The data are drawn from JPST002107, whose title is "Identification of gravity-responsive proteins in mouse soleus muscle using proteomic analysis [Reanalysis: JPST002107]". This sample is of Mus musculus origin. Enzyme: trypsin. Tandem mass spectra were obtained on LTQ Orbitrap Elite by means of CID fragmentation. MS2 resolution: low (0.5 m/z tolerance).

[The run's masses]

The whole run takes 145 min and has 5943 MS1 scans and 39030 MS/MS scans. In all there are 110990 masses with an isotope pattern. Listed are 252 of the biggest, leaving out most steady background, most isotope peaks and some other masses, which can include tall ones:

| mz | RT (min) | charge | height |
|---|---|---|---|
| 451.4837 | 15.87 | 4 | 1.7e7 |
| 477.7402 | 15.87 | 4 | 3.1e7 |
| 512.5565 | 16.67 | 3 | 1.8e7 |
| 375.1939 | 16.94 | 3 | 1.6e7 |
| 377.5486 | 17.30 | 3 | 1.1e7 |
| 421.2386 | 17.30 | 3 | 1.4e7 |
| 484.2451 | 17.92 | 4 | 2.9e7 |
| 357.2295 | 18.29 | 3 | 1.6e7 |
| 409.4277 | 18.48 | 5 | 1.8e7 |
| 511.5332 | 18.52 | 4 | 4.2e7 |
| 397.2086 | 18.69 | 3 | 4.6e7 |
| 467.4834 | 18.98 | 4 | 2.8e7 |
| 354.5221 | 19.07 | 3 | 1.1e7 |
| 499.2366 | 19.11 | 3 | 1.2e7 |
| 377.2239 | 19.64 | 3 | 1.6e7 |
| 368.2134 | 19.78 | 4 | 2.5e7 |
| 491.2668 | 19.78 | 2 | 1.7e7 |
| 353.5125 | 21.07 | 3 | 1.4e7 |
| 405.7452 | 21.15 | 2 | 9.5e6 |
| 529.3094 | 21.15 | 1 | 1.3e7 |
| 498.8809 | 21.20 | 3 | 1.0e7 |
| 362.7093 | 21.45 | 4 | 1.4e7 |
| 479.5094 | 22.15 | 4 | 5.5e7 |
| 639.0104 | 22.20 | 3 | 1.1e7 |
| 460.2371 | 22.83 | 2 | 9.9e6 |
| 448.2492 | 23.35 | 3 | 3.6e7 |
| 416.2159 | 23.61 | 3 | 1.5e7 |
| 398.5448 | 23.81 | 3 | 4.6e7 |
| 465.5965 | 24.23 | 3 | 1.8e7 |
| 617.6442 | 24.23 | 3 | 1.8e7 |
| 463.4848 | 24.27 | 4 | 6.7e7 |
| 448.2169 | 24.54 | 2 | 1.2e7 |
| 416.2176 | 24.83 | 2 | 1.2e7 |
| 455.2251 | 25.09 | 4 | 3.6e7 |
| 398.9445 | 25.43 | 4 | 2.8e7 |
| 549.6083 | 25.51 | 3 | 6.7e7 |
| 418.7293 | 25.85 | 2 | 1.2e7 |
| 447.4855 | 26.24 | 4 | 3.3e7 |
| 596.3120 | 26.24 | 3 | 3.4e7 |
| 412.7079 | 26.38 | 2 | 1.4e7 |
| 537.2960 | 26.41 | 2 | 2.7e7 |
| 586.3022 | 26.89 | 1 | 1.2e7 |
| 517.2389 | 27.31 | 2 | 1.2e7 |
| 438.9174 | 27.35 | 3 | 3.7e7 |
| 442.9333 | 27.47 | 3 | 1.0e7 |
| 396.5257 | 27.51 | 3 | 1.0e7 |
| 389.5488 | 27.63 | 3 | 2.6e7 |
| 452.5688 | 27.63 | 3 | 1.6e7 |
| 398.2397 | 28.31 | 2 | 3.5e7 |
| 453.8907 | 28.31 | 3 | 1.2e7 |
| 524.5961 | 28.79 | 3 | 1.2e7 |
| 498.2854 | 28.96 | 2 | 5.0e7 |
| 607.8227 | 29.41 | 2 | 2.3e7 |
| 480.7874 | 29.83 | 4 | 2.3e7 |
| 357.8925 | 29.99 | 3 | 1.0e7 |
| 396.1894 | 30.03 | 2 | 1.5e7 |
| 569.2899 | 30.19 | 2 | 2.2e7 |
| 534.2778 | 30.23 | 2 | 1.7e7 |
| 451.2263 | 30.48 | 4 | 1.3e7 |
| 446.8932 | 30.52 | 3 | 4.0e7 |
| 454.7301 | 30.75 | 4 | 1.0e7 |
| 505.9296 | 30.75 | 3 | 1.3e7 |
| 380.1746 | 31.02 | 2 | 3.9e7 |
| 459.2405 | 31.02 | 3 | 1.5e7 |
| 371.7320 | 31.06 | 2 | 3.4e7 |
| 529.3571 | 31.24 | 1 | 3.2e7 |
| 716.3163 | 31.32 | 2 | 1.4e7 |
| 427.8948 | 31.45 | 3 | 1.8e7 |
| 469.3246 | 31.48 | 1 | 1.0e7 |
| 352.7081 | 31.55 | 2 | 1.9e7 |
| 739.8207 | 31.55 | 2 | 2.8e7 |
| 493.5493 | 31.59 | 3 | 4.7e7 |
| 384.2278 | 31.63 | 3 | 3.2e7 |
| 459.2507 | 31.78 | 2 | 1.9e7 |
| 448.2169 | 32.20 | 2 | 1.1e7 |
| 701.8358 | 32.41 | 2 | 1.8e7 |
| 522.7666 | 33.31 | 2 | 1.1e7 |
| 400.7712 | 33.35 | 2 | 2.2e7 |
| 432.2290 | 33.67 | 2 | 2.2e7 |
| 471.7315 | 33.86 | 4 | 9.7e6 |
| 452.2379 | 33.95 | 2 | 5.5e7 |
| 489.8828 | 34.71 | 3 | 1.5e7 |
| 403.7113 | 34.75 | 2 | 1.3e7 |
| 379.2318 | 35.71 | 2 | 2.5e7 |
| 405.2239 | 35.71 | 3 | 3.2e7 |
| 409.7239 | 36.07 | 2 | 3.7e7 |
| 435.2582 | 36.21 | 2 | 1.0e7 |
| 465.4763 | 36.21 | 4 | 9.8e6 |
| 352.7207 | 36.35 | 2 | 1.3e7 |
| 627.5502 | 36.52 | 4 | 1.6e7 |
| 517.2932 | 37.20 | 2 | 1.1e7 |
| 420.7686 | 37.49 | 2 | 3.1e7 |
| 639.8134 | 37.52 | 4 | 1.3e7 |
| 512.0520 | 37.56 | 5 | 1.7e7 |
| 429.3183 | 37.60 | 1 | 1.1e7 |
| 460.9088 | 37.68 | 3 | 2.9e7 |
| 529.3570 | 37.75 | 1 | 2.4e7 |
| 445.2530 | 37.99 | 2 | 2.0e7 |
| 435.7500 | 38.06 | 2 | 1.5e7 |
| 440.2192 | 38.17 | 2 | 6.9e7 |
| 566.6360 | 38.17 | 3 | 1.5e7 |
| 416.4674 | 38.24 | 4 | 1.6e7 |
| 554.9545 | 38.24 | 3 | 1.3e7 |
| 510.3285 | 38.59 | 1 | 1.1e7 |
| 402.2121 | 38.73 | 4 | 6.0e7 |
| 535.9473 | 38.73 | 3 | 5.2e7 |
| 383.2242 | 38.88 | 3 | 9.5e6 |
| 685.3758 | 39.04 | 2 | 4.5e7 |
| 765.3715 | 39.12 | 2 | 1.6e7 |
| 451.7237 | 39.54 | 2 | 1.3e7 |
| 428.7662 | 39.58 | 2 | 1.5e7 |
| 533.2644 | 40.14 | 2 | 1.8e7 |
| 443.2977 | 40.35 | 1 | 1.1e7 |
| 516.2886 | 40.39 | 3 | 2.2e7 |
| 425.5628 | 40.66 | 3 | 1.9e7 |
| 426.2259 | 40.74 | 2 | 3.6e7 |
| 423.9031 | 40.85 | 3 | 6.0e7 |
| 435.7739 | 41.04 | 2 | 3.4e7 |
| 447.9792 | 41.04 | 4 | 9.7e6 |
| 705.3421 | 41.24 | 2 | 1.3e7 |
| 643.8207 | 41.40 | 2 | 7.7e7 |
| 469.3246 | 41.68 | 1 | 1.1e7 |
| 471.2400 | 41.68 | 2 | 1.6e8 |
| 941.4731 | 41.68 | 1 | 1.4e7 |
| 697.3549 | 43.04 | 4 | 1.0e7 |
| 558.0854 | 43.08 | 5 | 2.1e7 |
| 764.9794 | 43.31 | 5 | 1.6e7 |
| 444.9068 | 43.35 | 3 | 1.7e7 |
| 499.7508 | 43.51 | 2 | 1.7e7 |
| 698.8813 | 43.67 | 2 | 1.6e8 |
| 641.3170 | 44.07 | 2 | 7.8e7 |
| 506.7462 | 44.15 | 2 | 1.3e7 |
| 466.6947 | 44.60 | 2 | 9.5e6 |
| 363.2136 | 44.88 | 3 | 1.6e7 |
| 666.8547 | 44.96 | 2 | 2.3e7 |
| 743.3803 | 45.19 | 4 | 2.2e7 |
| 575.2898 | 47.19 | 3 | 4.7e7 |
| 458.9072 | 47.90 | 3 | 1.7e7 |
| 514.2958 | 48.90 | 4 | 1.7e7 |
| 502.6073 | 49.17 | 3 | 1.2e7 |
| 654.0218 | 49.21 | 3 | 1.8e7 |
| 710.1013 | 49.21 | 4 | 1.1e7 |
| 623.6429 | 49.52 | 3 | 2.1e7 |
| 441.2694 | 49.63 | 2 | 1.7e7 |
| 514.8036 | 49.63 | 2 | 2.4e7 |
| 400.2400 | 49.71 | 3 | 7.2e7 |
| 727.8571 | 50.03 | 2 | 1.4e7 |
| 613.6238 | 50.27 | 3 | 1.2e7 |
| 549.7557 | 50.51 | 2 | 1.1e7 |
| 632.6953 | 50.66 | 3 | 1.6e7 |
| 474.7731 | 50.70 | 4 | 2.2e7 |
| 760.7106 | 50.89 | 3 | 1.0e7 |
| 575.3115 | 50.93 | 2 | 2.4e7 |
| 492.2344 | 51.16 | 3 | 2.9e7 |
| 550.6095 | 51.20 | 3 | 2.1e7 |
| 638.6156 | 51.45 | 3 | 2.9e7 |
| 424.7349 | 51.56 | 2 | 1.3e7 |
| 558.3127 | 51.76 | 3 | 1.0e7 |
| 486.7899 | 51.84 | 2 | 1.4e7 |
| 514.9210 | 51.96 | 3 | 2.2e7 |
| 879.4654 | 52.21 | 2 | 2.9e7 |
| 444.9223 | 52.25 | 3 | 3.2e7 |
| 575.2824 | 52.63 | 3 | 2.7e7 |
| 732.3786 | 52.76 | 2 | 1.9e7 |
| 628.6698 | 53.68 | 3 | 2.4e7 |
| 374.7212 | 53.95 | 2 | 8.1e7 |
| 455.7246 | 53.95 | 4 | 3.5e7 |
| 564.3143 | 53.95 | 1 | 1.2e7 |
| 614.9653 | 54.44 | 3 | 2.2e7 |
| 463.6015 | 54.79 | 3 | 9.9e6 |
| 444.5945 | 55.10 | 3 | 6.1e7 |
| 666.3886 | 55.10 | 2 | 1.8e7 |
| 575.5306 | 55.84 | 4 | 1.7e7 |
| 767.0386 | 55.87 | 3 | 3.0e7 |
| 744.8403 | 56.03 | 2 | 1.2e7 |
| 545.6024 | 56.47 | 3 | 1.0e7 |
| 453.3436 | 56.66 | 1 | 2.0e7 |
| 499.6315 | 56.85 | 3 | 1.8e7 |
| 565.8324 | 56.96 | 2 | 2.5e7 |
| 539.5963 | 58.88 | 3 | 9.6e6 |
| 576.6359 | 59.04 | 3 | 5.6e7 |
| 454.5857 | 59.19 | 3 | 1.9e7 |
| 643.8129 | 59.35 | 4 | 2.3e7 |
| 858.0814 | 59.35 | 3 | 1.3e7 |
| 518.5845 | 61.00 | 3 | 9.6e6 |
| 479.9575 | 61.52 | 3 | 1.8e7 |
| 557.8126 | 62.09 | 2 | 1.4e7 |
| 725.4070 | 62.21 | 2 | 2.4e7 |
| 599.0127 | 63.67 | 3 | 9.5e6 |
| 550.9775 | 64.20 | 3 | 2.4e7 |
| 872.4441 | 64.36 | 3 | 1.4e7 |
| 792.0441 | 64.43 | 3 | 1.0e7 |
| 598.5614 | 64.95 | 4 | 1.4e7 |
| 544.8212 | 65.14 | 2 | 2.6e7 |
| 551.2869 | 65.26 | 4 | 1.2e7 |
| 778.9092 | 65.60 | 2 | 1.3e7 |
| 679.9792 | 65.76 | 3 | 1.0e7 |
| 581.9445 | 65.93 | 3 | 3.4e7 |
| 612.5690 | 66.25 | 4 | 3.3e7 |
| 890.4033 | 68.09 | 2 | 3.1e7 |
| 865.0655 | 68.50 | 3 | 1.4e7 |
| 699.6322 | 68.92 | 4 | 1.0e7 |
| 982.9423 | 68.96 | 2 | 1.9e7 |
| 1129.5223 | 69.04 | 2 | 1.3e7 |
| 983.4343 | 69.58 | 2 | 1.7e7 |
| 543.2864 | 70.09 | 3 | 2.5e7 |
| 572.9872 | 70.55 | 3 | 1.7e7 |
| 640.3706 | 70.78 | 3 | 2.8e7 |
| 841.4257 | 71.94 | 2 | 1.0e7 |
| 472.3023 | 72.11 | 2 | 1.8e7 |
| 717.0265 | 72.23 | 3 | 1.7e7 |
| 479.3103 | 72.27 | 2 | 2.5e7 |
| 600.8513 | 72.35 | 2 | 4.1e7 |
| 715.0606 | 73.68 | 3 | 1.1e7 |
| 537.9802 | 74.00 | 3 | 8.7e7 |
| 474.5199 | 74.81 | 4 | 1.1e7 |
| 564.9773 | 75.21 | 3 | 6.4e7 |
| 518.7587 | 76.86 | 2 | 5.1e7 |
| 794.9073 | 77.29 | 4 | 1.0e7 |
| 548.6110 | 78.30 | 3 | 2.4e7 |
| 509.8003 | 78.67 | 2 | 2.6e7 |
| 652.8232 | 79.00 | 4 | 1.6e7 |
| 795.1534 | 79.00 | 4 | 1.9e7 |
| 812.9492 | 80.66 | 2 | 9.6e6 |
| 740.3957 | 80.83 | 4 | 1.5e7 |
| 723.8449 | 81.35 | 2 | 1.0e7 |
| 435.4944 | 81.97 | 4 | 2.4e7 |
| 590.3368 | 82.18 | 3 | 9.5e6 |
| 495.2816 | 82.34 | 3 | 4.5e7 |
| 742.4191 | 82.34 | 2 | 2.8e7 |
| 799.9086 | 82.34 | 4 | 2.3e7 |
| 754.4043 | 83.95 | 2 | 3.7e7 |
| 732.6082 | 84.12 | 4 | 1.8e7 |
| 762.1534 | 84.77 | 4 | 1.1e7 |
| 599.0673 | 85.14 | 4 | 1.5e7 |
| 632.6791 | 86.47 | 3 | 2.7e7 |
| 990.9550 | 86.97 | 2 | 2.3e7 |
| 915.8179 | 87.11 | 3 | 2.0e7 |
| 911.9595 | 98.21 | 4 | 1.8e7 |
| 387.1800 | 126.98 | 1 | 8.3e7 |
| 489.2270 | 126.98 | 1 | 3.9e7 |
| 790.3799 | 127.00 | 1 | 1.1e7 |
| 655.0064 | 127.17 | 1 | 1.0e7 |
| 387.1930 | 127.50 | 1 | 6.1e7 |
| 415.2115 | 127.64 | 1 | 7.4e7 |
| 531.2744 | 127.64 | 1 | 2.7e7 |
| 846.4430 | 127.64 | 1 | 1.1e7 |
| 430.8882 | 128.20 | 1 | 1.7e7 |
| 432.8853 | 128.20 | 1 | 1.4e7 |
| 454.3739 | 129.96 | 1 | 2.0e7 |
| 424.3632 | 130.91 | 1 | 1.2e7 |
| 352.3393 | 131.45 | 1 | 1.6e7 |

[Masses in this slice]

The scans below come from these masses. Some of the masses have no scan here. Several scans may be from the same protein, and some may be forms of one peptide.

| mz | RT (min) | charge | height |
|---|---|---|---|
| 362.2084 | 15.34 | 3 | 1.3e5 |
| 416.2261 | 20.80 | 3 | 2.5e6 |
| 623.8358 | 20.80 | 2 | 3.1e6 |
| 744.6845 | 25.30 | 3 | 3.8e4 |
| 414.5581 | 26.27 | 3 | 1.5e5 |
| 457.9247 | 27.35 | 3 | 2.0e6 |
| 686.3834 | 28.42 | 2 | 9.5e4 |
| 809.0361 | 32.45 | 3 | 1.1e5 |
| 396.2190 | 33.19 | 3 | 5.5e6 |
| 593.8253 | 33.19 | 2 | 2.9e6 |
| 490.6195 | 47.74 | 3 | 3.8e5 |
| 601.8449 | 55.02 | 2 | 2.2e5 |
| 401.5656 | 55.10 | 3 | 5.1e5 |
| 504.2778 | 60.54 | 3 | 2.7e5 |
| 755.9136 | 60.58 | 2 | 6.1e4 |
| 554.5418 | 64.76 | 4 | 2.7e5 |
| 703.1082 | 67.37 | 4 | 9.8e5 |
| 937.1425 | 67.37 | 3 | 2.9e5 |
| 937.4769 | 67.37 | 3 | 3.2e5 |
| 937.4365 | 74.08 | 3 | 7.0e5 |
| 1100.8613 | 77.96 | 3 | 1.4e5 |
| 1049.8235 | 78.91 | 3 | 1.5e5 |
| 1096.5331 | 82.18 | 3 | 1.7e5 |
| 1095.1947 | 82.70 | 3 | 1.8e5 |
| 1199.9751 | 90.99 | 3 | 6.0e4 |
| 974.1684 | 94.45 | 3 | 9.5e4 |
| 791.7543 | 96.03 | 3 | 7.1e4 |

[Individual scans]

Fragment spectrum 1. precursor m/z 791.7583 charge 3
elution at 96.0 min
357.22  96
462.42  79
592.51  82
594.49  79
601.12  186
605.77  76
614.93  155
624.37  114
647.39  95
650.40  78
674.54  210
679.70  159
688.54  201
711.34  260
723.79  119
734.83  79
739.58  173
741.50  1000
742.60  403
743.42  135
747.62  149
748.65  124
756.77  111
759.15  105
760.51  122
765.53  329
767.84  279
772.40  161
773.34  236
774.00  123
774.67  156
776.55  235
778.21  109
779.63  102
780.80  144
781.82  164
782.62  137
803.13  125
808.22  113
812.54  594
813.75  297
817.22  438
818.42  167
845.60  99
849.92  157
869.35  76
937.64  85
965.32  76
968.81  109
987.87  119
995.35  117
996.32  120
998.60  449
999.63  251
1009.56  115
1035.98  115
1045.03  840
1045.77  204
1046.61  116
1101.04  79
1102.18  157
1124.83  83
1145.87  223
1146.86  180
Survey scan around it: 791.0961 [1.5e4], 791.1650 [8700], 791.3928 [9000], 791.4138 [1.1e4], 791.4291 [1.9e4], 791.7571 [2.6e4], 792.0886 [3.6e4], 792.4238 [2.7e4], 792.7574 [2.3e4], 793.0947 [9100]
Sequences that fit: not identified

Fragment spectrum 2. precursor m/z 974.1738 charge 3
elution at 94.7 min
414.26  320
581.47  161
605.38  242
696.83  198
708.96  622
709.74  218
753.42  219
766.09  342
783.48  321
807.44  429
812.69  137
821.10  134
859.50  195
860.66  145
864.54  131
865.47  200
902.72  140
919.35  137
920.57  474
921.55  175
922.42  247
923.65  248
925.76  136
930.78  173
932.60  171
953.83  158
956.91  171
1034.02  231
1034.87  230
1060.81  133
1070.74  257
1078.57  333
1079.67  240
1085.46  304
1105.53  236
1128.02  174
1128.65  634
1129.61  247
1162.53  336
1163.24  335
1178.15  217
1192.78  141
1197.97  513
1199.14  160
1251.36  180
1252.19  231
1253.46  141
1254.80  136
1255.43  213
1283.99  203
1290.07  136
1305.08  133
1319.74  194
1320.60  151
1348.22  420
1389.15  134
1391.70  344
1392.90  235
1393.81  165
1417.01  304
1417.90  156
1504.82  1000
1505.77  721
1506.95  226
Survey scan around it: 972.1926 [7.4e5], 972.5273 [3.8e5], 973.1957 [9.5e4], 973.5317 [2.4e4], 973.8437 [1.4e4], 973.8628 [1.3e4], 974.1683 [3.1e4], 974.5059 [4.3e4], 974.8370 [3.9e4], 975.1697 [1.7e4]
Sequences that fit:
  (cam)-VADALANAAGHLDDLPGALSALSDLHAHK (prob. 55%)
  VAD(cam)ALANAAGHLDDLPGALSALSDLHAHK (prob. 10%)
Protein: a variant or close relative of Hemoglobin subunit alpha (Hba, P01942), if the peptide is right
Assigned peaks (best match): b4 = 414.26, y5 = 605.38, y14²⁺ = 708.96, b8 = 783.48, y7 = 807.44, b17-H2O²⁺ = 821.10, b18²⁺ = 865.47, y8 = 920.57, y8 13C = 921.55, y28³⁺ or b19²⁺ = 922.42, b28³⁺ = 925.76, y20²⁺ = 1034.02, y10 = 1078.57, y10 13C = 1079.67, y22²⁺ = 1105.53, y23²⁺ = 1162.53, y24²⁺ = 1197.97, b26²⁺ = 1283.99, y26²⁺ = 1290.07, y13 = 1319.74, y13 13C = 1320.60, b14 = 1391.70, y14 = 1417.01, y14 13C = 1417.90, b15 = 1504.82, b15 13C = 1505.77

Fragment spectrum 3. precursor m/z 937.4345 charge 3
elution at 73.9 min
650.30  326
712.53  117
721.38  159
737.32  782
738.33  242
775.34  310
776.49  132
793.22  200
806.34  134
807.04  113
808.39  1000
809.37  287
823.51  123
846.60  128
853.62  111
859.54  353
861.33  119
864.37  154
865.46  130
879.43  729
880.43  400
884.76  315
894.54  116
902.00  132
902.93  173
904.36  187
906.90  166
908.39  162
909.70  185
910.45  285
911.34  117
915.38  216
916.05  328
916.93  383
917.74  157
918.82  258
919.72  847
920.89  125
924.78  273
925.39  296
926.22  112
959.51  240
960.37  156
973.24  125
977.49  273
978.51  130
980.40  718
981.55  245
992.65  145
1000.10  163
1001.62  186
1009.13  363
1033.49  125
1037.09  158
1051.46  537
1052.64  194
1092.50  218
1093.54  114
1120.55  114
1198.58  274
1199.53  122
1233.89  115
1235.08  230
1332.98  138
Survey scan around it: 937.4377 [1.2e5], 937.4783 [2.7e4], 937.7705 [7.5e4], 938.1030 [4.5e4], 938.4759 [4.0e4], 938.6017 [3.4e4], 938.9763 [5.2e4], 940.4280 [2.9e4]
Sequences that fit:
  EKLC(cam)YVALDFENEM(ox)ATAASSSSLEK selected as M+1 (prob. 90%)
Protein: Actin, alpha skeletal muscle (Acta1, P68134) (or a close relative)
Assigned peaks: y6 = 650.30, y14²⁺ = 721.38, y7 = 737.32, y7 13C = 738.33, b6-H2O = 775.34, b6-H2O 13C = 776.49, b13²⁺ = 806.34, y8 = 808.39, y8 13C = 809.37, y16²⁺ = 859.54, b7 = 864.37, y9 = 879.43, y9 13C = 880.43, b15²⁺ = 915.38, y17²⁺ = 916.93, b8-H2O = 959.51, b8-H2O 13C = 960.37, b8 = 977.49, b8 13C = 978.51, y10 = 980.40, y10 13C = 981.55, b17²⁺ = 1001.62, y19²⁺ = 1009.13, y11-H2O = 1033.49, b18²⁺ = 1037.09, y11 = 1051.46, y11 13C = 1052.64, b9 = 1092.50, b9 13C = 1093.54, y12 = 1198.58, y12 13C = 1199.53

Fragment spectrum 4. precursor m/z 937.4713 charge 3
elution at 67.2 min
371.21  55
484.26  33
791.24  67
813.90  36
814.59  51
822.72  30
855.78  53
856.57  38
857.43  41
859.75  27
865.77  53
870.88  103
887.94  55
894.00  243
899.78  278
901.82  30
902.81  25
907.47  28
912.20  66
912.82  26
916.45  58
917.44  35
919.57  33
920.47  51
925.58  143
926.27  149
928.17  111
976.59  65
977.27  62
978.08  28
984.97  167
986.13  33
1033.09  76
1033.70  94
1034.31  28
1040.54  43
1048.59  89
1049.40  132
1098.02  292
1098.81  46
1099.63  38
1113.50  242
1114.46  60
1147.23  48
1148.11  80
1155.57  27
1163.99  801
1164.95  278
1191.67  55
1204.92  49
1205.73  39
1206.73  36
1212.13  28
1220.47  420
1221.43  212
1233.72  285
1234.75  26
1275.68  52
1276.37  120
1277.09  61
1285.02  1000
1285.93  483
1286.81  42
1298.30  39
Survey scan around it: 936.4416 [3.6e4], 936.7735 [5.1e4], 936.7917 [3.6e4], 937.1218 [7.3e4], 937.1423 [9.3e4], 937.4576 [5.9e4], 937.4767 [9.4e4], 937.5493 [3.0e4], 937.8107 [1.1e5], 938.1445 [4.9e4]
Sequences that fit:
  IQEITEQ(deam)LDITTSEYEKEKLNER (prob. 55%)
  IQEITEQLDITTSEYEKEKLN(deam)ER (prob. 15%)
Protein: 60 kDa heat shock protein, mitochondrial (Hspd1, P63038), if the peptide is right
Assigned peaks (best match): b3 = 371.21, b4 = 484.26, y13²⁺ = 813.90, y14²⁺ = 870.88, y22-H2O³⁺ = 894.00, y22³⁺ = 899.78, y7 = 916.45, y7 13C = 917.44, y15²⁺ = 928.17, y16²⁺ = 984.97, y17²⁺ = 1049.40, y18²⁺ = 1113.50, y19²⁺ = 1163.99, y20²⁺ = 1220.47, y21-H2O²⁺ = 1276.37, y21²⁺ = 1285.02

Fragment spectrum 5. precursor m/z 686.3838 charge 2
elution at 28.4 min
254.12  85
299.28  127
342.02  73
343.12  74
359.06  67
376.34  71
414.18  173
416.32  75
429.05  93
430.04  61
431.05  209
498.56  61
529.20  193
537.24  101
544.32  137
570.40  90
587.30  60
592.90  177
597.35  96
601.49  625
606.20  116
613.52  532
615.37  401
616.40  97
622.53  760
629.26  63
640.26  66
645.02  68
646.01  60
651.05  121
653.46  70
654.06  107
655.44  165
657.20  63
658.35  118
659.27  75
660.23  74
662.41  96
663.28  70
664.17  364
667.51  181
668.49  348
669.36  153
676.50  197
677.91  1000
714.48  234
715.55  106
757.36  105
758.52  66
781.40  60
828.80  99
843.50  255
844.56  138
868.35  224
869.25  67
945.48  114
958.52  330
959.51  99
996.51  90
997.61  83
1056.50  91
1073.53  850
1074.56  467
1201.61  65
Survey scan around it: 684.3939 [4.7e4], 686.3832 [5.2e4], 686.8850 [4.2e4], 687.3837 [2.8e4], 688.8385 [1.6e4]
Sequences that fit:
  (cam)-LKDDEVAQLRK (prob. 80%)
Protein: L-lactate dehydrogenase B chain (Ldhb, P16125), if the peptide is right
Assigned peaks: b2 = 299.28, b3 = 414.18, y3 = 416.32, b4 = 529.20, y9²⁺ = 537.24, y4 = 544.32, y5-H2O = 597.35, y10²⁺ = 601.49, b10²⁺ = 613.52, y5 = 615.37, y5 13C = 616.40, b5-H2O = 640.26, b5 = 658.35, y6 = 714.48, y6 13C = 715.55, b6 = 757.36, b6 13C = 758.52, y7 = 843.50, y7 13C = 844.56, y8 = 958.52, y8 13C = 959.51, y9-NH3 = 1056.50, y9 = 1073.53, y9 13C = 1074.56, y10 = 1201.61

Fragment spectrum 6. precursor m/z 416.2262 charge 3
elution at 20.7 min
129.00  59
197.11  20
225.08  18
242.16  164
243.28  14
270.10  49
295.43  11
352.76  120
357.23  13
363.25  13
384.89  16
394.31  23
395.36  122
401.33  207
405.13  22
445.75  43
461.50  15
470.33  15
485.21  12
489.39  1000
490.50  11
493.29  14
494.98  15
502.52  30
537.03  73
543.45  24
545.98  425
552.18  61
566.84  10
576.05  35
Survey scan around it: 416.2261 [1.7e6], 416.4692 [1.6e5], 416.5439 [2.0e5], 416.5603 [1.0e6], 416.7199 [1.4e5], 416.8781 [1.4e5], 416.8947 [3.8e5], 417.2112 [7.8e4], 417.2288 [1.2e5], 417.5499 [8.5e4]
Sequences that fit:
  (cam)-VLSGEDKSNIK (prob. 85%)
Protein: Hemoglobin subunit alpha (Hba, P01942) (or a close relative)
Assigned peaks: a2 or y2-H2O = 242.16, y6²⁺ = 352.76, y8²⁺ = 445.75, y9²⁺ = 489.39, y10-H2O²⁺ = 537.03, b5 = 543.45, y10²⁺ = 545.98

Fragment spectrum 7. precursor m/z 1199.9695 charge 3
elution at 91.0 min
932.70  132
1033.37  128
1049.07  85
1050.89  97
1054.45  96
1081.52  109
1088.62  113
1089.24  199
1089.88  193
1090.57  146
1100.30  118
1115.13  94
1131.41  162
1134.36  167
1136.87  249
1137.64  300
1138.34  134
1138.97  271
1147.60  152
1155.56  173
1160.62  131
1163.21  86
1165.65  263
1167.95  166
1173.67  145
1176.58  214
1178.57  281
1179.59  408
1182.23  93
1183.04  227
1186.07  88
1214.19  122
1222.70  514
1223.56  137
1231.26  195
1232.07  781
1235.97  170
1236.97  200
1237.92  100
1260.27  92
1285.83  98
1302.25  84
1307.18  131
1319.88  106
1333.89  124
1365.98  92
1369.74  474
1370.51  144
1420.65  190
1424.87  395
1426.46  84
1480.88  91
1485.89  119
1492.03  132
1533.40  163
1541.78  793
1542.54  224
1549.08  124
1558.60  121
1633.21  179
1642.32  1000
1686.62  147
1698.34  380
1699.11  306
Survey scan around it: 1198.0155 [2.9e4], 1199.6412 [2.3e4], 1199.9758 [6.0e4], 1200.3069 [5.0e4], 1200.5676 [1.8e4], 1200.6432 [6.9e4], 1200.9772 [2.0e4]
Sequences that fit:
  LIASVADDEAAVPNN(deam)KITVVGVGQVGM(ox)AC(cam)AISILGK (prob. 25%)
  LIASVADDEAAVPN(deam)NKITVVGVGQVGM(ox)AC(cam)AISILGK (prob. 20%)
Protein: L-lactate dehydrogenase B chain (Ldhb, P16125), if the peptide is right
Assigned peaks (best match): y9 = 932.70, b22²⁺ = 1089.88, y11 = 1136.87, b12-H2O = 1137.64, b12 = 1155.56, b24²⁺ = 1182.23, b25²⁺ = 1232.07, b26²⁺ = 1260.27, b27²⁺ or y27-H2O²⁺ = 1333.89, y14 = 1420.65, b31²⁺ = 1541.78, y34²⁺ = 1686.62, b34²⁺ = 1698.34

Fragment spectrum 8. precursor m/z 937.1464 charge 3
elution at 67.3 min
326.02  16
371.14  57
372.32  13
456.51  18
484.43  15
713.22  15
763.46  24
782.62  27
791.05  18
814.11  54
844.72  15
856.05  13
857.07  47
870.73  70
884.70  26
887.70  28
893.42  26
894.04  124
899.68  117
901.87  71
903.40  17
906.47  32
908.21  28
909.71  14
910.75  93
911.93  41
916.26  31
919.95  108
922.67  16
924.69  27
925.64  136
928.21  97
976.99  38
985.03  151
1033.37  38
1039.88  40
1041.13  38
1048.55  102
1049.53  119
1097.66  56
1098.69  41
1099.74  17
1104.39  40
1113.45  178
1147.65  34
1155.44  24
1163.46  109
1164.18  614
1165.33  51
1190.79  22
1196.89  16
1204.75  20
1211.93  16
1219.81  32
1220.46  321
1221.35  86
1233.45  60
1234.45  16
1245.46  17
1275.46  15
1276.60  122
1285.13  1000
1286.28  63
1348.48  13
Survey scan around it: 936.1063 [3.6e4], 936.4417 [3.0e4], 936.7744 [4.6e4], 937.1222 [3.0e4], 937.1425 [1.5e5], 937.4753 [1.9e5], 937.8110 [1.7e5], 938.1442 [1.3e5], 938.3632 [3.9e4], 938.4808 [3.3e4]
Sequences that fit:
  IQEITEQLDITTSEYEKEKLNER (prob. 99%)
Protein: 60 kDa heat shock protein, mitochondrial (Hspd1, P63038)
Assigned peaks: b3 = 371.14, b3 13C = 372.32, y12²⁺ = 763.46, y14²⁺ = 870.73, y22³⁺ or y7-NH3 = 899.68, y15²⁺ = 928.21, y17²⁺ = 1048.55, y18²⁺ = 1113.45, y19²⁺ = 1163.46, y20²⁺ = 1220.46, y21²⁺ = 1285.13

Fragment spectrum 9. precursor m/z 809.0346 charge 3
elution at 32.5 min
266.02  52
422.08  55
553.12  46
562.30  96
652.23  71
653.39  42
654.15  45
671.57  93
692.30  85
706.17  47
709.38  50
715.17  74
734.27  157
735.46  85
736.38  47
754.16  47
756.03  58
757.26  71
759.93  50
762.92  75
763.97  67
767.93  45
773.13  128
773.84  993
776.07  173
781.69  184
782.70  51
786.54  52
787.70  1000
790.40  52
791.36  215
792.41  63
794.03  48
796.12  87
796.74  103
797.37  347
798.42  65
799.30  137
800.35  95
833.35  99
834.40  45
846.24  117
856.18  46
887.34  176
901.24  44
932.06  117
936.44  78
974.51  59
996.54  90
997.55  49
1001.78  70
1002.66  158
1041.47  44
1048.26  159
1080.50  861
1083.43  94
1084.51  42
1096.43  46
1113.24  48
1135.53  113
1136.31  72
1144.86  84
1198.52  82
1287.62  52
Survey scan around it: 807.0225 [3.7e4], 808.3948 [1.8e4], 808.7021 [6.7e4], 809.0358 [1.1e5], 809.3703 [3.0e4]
Sequences that fit:
  HQGVMVGM(ox)GQK(cm)DSYVGDEAQSK (prob. 75%)
Protein: Actin, alpha skeletal muscle (Acta1, P68134) (or a close relative), if the peptide is right
Assigned peaks: b2 = 266.02, b4 = 422.08, b5 = 553.12, y5 = 562.30, b6 = 652.23, b12²⁺ = 671.57, b7-NH3 = 692.30, b7 = 709.38, y7 = 734.27, y7 13C = 735.46, b14-H2O²⁺ = 787.70, b14²⁺ = 796.74, y8 = 833.35, y8 13C = 834.40, b15²⁺ = 846.24, y16²⁺ = 887.34, y9 = 996.54, y9 13C = 997.55, y18²⁺ = 1002.66, b10 = 1041.47, y20²⁺ = 1080.50, y10 = 1083.43, y10 13C = 1084.51, b20²⁺ = 1096.43, y21-H2O²⁺ = 1135.53, y21²⁺ = 1144.86, y11 = 1198.52

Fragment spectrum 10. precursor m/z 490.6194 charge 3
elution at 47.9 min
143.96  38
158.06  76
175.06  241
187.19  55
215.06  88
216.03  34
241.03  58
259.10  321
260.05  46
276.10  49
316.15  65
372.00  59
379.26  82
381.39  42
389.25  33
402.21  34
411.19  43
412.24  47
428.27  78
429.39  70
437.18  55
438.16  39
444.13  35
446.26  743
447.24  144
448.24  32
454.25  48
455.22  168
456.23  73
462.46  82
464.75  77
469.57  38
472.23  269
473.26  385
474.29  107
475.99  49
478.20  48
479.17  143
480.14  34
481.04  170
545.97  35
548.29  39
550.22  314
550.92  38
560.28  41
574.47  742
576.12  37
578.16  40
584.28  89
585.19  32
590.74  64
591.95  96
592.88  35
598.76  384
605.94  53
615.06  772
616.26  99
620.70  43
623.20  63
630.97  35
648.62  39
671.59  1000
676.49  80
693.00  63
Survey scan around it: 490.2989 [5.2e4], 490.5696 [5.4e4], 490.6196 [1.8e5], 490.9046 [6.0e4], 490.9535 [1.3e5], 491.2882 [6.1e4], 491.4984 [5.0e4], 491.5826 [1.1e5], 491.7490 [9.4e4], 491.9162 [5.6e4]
Sequences that fit: no peptide assigned

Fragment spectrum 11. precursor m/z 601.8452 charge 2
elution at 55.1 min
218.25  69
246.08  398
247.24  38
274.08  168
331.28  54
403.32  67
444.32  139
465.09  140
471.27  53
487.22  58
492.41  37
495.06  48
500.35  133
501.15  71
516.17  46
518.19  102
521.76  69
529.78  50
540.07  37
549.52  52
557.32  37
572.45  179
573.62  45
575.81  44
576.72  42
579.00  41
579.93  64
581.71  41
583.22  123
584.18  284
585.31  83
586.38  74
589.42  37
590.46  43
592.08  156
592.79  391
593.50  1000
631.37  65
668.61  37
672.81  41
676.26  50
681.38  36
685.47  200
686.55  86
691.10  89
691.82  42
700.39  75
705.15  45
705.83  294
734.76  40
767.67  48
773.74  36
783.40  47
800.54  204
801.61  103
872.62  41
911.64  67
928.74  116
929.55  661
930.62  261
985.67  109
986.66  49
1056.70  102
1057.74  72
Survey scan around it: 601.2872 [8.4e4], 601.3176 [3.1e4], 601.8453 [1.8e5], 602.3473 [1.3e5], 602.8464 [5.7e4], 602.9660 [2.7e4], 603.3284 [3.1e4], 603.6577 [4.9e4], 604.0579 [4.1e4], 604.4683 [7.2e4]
Sequences that fit:
  C(cam)IEDLKLLAK (prob. 99%)
Protein: ATP synthase peripheral stalk subunit b, mitochondrial (Atp5pb, Q9CQQ7)
Assigned peaks: y2 = 218.25, a2 = 246.08, b2 = 274.08, y3 = 331.28, y4 = 444.32, b4 = 518.19, y5 = 572.45, y5 13C = 573.62, precursor-H2O²⁺ = 592.79, b5 = 631.37, y6 = 685.47, y6 13C = 686.55, y7-NH3 = 783.40, y7 = 800.54, y7 13C = 801.61, y8-H2O = 911.64, y8 = 929.55, y8 13C = 930.62, b8 = 985.67, b8 13C = 986.66, b9 = 1056.70, b9 13C = 1057.74

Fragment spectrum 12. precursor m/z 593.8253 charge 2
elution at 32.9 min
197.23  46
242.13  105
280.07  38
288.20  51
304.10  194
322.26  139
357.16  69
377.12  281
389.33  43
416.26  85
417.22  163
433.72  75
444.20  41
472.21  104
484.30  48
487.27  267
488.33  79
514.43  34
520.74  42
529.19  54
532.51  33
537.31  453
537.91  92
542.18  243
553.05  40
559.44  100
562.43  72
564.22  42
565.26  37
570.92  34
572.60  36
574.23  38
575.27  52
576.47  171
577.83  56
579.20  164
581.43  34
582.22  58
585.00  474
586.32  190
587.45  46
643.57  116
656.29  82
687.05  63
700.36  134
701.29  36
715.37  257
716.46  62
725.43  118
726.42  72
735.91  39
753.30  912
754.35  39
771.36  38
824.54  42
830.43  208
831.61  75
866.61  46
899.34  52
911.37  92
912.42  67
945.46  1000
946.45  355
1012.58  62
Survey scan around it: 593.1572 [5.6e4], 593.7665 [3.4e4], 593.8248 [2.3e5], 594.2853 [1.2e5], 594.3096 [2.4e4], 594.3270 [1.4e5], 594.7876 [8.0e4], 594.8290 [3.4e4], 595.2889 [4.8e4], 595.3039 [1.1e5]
Sequences that fit:
  LKDDEVAQLR (prob. 99%)
Protein: L-lactate dehydrogenase B chain (Ldhb, P16125)
Assigned peaks: b2 = 242.13, y2 = 288.20, b3 = 357.16, y3 = 416.26, a4 = 444.20, b4 = 472.21, y4 = 487.27, y4 13C = 488.33, y9²⁺ = 537.31, precursor-H2O²⁺ = 585.00, y5 = 586.32, y5 13C = 587.45, b6 = 700.36, b6 13C = 701.29, y6 = 715.37, y6 13C = 716.46, b7-H2O = 753.30, b7 = 771.36, y7 = 830.43, y7 13C = 831.61, b8 = 899.34, y8 = 945.46, y8 13C = 946.45, b9 = 1012.58

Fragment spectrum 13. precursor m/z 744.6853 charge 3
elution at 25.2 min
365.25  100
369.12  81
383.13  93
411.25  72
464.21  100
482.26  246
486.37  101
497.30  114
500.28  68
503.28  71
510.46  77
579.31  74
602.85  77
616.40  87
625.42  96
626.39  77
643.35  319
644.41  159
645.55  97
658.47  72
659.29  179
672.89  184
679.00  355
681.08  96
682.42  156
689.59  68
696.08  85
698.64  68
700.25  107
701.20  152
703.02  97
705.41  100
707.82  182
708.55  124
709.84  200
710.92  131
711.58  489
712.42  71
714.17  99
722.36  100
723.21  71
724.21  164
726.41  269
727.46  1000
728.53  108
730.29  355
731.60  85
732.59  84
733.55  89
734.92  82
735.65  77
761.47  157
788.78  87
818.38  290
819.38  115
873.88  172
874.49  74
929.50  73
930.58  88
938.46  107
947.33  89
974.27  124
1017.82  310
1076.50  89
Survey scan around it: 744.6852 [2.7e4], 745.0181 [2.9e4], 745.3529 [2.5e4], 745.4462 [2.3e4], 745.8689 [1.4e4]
Sequences that fit:
  TPSAEGDKELKEEGPNSSSNR (prob. 99%)
Protein: Transforming, acidic coiled-coil containing protein 2 (Tacc2, E9Q8T1)
Assigned peaks: b5 = 486.37, y11²⁺ = 602.85, b12²⁺ = 643.35, b7 = 658.47, y12²⁺ = 659.29, y19³⁺ = 679.00, b13²⁺ = 707.82, y13²⁺ = 724.21, b14-H2O²⁺ = 727.46, y7 = 761.47, y8 = 818.38, y8 13C = 819.38, y16²⁺ = 873.88, y17²⁺ = 938.46, y9 = 947.33, y18²⁺ = 974.27, y19²⁺ = 1017.82, y10 = 1076.50

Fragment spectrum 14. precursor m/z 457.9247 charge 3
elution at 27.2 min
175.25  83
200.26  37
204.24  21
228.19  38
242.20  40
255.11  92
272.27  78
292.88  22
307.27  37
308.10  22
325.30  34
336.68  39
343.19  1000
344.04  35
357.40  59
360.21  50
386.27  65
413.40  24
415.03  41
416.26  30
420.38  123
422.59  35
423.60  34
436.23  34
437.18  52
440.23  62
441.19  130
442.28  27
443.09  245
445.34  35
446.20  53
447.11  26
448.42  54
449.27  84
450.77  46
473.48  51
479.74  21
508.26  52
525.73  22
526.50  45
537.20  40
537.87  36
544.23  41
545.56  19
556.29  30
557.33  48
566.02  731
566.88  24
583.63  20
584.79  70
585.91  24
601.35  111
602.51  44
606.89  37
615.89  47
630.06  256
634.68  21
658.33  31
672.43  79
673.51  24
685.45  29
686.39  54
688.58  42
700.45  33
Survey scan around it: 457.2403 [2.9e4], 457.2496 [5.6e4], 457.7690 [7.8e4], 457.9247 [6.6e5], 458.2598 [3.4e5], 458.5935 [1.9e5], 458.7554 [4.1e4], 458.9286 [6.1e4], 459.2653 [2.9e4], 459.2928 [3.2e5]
Sequences that fit: no peptide assigned

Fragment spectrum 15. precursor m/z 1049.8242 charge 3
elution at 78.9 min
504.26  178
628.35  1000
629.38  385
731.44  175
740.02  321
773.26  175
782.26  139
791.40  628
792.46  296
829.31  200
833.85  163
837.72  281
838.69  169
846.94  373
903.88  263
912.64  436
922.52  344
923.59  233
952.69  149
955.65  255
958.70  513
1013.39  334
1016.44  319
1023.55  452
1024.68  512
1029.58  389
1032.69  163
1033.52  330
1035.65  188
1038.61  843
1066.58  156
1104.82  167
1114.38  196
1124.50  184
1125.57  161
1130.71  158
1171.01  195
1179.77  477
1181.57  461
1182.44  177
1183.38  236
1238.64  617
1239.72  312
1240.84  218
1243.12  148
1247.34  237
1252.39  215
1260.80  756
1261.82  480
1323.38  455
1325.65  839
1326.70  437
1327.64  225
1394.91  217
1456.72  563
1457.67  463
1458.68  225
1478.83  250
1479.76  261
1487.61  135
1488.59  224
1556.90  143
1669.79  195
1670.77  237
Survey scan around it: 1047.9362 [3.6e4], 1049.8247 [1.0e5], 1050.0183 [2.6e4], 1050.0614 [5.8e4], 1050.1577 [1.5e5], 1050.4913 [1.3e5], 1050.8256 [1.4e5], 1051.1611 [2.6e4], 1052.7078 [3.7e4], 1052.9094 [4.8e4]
Sequences that fit:
  C(cam)DIDIRKDLYAN(deam)NVMSGGTTMYPGIADR (prob. 20%)
  C(cam)DIDIR(cit)KDLYANNVMSGGTTMYPGIADR (prob. 15%)
Protein: Actin, alpha skeletal muscle (Acta1, P68134), if the peptide is right
Assigned peaks (best match): b4 = 504.26, y6 = 628.35, y6 13C = 629.38, b12²⁺ = 740.02, b6 = 773.26, y7 = 791.40, y7 13C = 792.46, y8 = 922.52, y8 13C = 923.59, b16²⁺ = 955.65, b8 = 1016.44, y9 = 1023.55, y20²⁺ = 1066.58, y10 or y21²⁺ = 1124.50, y11 = 1181.57, y11 13C = 1182.44, y12 = 1238.64, y12 13C = 1239.72, b22²⁺ = 1260.80, y13 = 1325.65, y13 13C = 1326.70, y14 = 1456.72, y14 13C = 1457.67, b27²⁺ = 1487.61, y16 = 1669.79, y16 13C = 1670.77

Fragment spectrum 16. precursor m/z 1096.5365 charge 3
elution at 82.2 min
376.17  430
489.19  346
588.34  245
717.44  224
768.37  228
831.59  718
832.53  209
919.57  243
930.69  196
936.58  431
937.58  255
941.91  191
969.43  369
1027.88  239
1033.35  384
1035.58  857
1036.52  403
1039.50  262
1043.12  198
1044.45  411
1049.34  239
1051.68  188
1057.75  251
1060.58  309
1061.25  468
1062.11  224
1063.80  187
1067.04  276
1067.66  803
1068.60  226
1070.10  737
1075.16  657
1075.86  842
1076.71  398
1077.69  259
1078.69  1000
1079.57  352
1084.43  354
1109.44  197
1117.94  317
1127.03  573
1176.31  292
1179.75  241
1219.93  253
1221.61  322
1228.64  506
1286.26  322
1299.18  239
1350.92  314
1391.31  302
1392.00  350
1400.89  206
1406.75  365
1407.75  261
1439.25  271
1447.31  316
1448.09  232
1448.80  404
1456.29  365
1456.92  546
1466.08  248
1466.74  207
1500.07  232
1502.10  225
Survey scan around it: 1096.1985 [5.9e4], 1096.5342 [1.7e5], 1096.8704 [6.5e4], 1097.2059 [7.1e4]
Sequences that fit:
  LNDHFPLVVWQTGSGTQTNM(ox)NVNEVISNR selected as M+1 (prob. 80%)
Protein: Fumarate hydratase, mitochondrial (Fh, P97807), if the peptide is right
Assigned peaks: y3 = 376.17, y4 = 489.19, y5 = 588.34, y6 = 717.44, y7 = 831.59, y7 13C = 832.53, y8 = 930.69, b8 = 936.58, b8 13C = 937.58, y18²⁺ = 969.43, y19²⁺ = 1033.35, b9 = 1035.58, b9 13C = 1036.52, b19-H2O²⁺ = 1039.50, y9 = 1044.45, y21²⁺ = 1176.31, b10 = 1221.61, b22²⁺ = 1228.64, y12 = 1406.75, y12 13C = 1407.75, b26²⁺ = 1456.29, b27²⁺ = 1500.07

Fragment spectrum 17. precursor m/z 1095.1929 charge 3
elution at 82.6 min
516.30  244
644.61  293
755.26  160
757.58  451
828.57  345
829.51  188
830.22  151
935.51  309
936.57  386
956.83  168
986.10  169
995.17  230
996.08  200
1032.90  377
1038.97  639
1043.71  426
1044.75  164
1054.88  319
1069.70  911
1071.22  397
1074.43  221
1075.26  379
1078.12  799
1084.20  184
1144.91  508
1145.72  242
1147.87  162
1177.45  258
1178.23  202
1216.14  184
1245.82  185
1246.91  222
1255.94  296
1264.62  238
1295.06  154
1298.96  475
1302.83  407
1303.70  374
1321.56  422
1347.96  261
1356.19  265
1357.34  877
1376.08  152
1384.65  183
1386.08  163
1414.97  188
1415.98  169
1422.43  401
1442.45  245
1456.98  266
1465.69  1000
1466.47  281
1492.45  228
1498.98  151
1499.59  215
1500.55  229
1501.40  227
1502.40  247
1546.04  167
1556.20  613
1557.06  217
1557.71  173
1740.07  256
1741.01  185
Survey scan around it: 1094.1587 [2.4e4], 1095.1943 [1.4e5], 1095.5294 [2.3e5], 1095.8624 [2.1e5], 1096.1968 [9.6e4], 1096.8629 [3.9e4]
Sequences that fit:
  AVLASMDNENMHTPDIGGQGTTSQAIQDIIR (prob. 99%)
Protein: Isocitrate dehydrogenase [NAD] subunit gamma 1, mitochondrial (Idh3g, P70404)
Assigned peaks: y4 = 516.30, y5 = 644.61, y6 = 757.58, y7 = 828.57, y18²⁺ = 935.51, y19²⁺ = 986.10, y29³⁺ = 1038.97, y9 = 1043.71, y9 13C = 1044.75, y20²⁺ = 1054.88, y10 = 1144.91, y10 13C = 1145.72, y22²⁺ = 1177.45, y11 = 1245.82, y24²⁺ = 1298.96, y12 = 1302.83, y12 13C = 1303.70, y25²⁺ = 1356.19, b27²⁺ = 1384.65, b28²⁺ = 1442.45, b29²⁺ = 1498.98, y29²⁺ = 1557.71

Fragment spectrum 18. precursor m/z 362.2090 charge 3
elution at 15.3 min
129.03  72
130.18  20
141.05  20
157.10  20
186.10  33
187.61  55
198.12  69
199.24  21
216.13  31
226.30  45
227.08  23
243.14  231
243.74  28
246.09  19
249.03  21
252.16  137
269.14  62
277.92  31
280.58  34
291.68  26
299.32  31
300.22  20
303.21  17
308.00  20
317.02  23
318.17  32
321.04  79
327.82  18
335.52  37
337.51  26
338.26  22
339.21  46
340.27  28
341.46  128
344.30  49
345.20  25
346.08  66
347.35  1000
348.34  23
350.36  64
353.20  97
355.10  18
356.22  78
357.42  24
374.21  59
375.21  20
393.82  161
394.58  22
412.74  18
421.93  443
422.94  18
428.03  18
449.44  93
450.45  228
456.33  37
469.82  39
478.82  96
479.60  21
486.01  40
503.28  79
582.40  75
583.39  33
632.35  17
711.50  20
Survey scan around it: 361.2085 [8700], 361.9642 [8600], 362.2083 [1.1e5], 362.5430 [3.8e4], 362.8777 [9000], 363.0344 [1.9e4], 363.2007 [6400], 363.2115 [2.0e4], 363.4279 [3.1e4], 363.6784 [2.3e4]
Sequences that fit: not identified

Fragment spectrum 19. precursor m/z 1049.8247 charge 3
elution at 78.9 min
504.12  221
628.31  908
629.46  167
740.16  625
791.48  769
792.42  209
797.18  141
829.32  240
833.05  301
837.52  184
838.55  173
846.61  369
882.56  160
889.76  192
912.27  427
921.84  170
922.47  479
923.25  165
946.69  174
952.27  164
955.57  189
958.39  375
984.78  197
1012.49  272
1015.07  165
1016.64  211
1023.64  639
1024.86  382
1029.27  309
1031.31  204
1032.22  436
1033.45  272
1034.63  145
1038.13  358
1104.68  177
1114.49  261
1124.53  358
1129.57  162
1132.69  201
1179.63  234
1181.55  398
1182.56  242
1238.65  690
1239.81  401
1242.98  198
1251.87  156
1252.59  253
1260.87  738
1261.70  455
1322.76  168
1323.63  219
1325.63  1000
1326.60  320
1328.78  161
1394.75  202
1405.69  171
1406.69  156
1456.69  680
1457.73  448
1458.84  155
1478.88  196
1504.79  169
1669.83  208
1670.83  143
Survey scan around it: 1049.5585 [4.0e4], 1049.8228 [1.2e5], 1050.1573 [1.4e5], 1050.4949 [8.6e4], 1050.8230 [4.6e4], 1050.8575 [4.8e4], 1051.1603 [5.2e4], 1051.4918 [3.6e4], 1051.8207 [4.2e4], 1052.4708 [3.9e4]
Sequences that fit:
  C(cam)DIDIRKDLYAN(deam)NVMSGGTTMYPGIADR (prob. 75%)
  C(cam)DIDIRKDLYANN(deam)VMSGGTTMYPGIADR (prob. 15%)
  C(cam)DIDIR(cit)KDLYANNVMSGGTTMYPGIADR (prob. 5%)
Protein: Actin, alpha skeletal muscle (Acta1, P68134)
Assigned peaks (best match): b4 = 504.12, y6 = 628.31, y6 13C = 629.46, b12²⁺ = 740.16, y7 = 791.48, y7 13C = 792.42, b13²⁺ = 797.18, b14-H2O²⁺ = 837.52, b14²⁺ = 846.61, b15²⁺ = 912.27, y8 = 922.47, b16-H2O²⁺ = 946.69, b16²⁺ = 955.57, y26³⁺ = 958.39, b18²⁺ = 1012.49, b8 = 1016.64, y9 = 1023.64, b20-H2O²⁺ = 1104.68, y10 = 1124.53, b9 = 1129.57, y11 = 1181.55, y11 13C = 1182.56, y12 = 1238.65, y12 13C = 1239.81, b22²⁺ = 1260.87, y24²⁺ = 1322.76, y13 = 1325.63, y13 13C = 1326.60, b24-H2O²⁺ = 1328.78, y14 = 1456.69, y14 13C = 1457.73, y16 = 1669.83, y16 13C = 1670.83

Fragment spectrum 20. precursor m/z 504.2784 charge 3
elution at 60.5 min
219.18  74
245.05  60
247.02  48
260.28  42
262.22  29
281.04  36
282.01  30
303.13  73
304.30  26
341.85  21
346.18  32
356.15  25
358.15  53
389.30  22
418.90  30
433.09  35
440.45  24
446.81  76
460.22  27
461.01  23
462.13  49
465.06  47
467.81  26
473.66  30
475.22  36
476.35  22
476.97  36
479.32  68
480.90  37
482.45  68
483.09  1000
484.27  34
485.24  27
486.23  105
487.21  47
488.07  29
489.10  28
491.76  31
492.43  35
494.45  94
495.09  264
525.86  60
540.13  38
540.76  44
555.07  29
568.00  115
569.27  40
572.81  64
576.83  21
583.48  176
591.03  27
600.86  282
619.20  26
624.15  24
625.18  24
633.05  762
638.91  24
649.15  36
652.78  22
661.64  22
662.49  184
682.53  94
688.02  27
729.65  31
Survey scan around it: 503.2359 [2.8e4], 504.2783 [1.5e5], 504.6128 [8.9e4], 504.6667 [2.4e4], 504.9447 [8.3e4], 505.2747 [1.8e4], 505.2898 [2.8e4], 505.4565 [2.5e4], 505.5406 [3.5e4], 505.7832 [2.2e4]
Sequences that fit:
  M(ox)VVDSAYEVIKLK (prob. 99%)
Protein: L-lactate dehydrogenase B chain (Ldhb, P16125)
Assigned peaks: y2 = 260.28, b3 = 346.18, y10²⁺ or y5-NH3 = 583.48, y11²⁺ = 633.05, y12²⁺ = 682.53, y6 = 729.65

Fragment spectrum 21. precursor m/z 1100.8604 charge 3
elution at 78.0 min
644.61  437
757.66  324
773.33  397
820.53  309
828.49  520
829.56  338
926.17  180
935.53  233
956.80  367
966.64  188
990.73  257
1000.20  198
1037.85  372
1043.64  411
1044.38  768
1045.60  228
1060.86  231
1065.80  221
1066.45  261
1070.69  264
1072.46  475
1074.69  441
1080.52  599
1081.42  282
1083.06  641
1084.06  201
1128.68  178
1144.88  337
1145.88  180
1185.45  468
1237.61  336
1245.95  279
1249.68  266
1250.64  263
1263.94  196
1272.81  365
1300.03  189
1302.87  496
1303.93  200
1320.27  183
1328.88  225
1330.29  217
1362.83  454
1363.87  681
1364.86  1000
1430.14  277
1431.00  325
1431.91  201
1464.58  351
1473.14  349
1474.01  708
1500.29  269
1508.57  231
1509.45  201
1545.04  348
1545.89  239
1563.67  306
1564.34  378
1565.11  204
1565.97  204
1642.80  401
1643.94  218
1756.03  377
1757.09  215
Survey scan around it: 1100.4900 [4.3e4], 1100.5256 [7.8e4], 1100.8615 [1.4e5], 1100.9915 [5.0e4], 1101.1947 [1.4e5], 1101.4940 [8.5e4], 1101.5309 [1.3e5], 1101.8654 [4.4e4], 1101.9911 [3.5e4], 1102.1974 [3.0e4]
Sequences that fit:
  AVLASMDNENM(ox)HTPDIGGQGTTSQAIQDIIR selected as M+1 (prob. 75%)
Protein: Isocitrate dehydrogenase [NAD] subunit gamma 1, mitochondrial (Idh3g, P70404), if the peptide is right
Assigned peaks: y5 = 644.61, y6 = 757.66, y15²⁺ = 773.33, y7 = 828.49, y7 13C = 829.56, b18²⁺ or y18²⁺ = 935.53, y8 = 956.80, b19-H2O²⁺ = 990.73, y9 = 1043.64, y10 = 1144.88, y10 13C = 1145.88, y22²⁺ = 1185.45, y11 = 1245.95, y23²⁺ = 1249.68, y12 = 1302.87, y12 13C = 1303.93, b26²⁺ = 1328.88, y26²⁺ = 1430.14, y13 = 1431.00, y13 13C = 1431.91, y27²⁺ = 1473.14, y15 = 1545.04, y15 13C = 1545.89, b30²⁺ = 1563.67, b15 = 1642.80, b15 13C = 1643.94, b16 = 1756.03, b16 13C = 1757.09

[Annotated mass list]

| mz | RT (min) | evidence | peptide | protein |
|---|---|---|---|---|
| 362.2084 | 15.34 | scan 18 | unassigned | - |
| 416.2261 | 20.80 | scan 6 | (cam)-VLSGEDKSNIK | Hba (or a close relative) |
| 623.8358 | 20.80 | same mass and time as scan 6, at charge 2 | (cam)-VLSGEDKSNIK | Hba (or a close relative) |
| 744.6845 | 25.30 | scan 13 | TPSAEGDKELKEEGPNSSSNR | Tacc2 |
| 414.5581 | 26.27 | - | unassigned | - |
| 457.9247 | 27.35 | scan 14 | unassigned | - |
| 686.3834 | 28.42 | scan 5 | (cam)-LKDDEVAQLRK (uncertain) | Ldhb, if the peptide is right |
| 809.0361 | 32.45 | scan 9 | HQGVMVGM(ox)GQK(cm)DSYVGDEAQSK (uncertain) | Acta1 (or a close relative), if the peptide is right |
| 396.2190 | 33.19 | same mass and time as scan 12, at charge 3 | LKDDEVAQLR | Ldhb |
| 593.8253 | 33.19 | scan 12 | LKDDEVAQLR | Ldhb |
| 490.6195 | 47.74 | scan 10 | unassigned | - |
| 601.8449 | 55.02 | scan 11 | C(cam)IEDLKLLAK | Atp5pb |
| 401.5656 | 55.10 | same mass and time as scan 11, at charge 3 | C(cam)IEDLKLLAK | Atp5pb |
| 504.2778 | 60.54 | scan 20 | M(ox)VVDSAYEVIKLK | Ldhb |
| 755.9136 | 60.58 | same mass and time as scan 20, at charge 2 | M(ox)VVDSAYEVIKLK | Ldhb |
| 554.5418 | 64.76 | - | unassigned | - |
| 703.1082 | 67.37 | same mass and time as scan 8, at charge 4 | IQEITEQLDITTSEYEKEKLNER | Hspd1 |
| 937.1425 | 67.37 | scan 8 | IQEITEQLDITTSEYEKEKLNER | Hspd1 |
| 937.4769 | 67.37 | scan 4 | IQEITEQ(deam)LDITTSEYEKEKLNER (uncertain) | Hspd1, if the peptide is right |
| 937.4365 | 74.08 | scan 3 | EKLC(cam)YVALDFENEM(ox)ATAASSSSLEK selected as M+1 | Acta1 (or a close relative) |
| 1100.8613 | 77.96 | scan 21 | AVLASMDNENM(ox)HTPDIGGQGTTSQAIQDIIR selected as M+1 (uncertain) | Idh3g, if the peptide is right |
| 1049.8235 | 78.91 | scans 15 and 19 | C(cam)DIDIRKDLYAN(deam)NVMSGGTTMYPGIADR (site uncertain) | Acta1 |
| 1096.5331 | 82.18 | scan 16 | LNDHFPLVVWQTGSGTQTNM(ox)NVNEVISNR selected as M+1 (uncertain) | Fh, if the peptide is right |
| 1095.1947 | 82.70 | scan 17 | AVLASMDNENMHTPDIGGQGTTSQAIQDIIR | Idh3g |
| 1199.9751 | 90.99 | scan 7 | LIASVADDEAAVPNN(deam)KITVVGVGQVGM(ox)AC(cam)AISILGK (only a guess) | Ldhb, if the peptide is right |
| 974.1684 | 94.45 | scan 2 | (cam)-VADALANAAGHLDDLPGALSALSDLHAHK (uncertain) | a variant or close relative of Hba, if the peptide is right |
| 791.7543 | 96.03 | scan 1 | unassigned | - |

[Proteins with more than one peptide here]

- Scans 3 and 19: 2 peptides of Actin, alpha skeletal muscle (Acta1, P68134). These scans cover residues 216-240 and 287-314 of its 377 residues. 1 of the peptides could also come from a close relative. Scans 9 and 15 may belong here too.
- Scans 12 and 20: 2 peptides of L-lactate dehydrogenase B chain (Ldhb, P16125). These scans cover residues 234-246 and 309-318 of its 334 residues. Scans 5 and 7 may belong here too.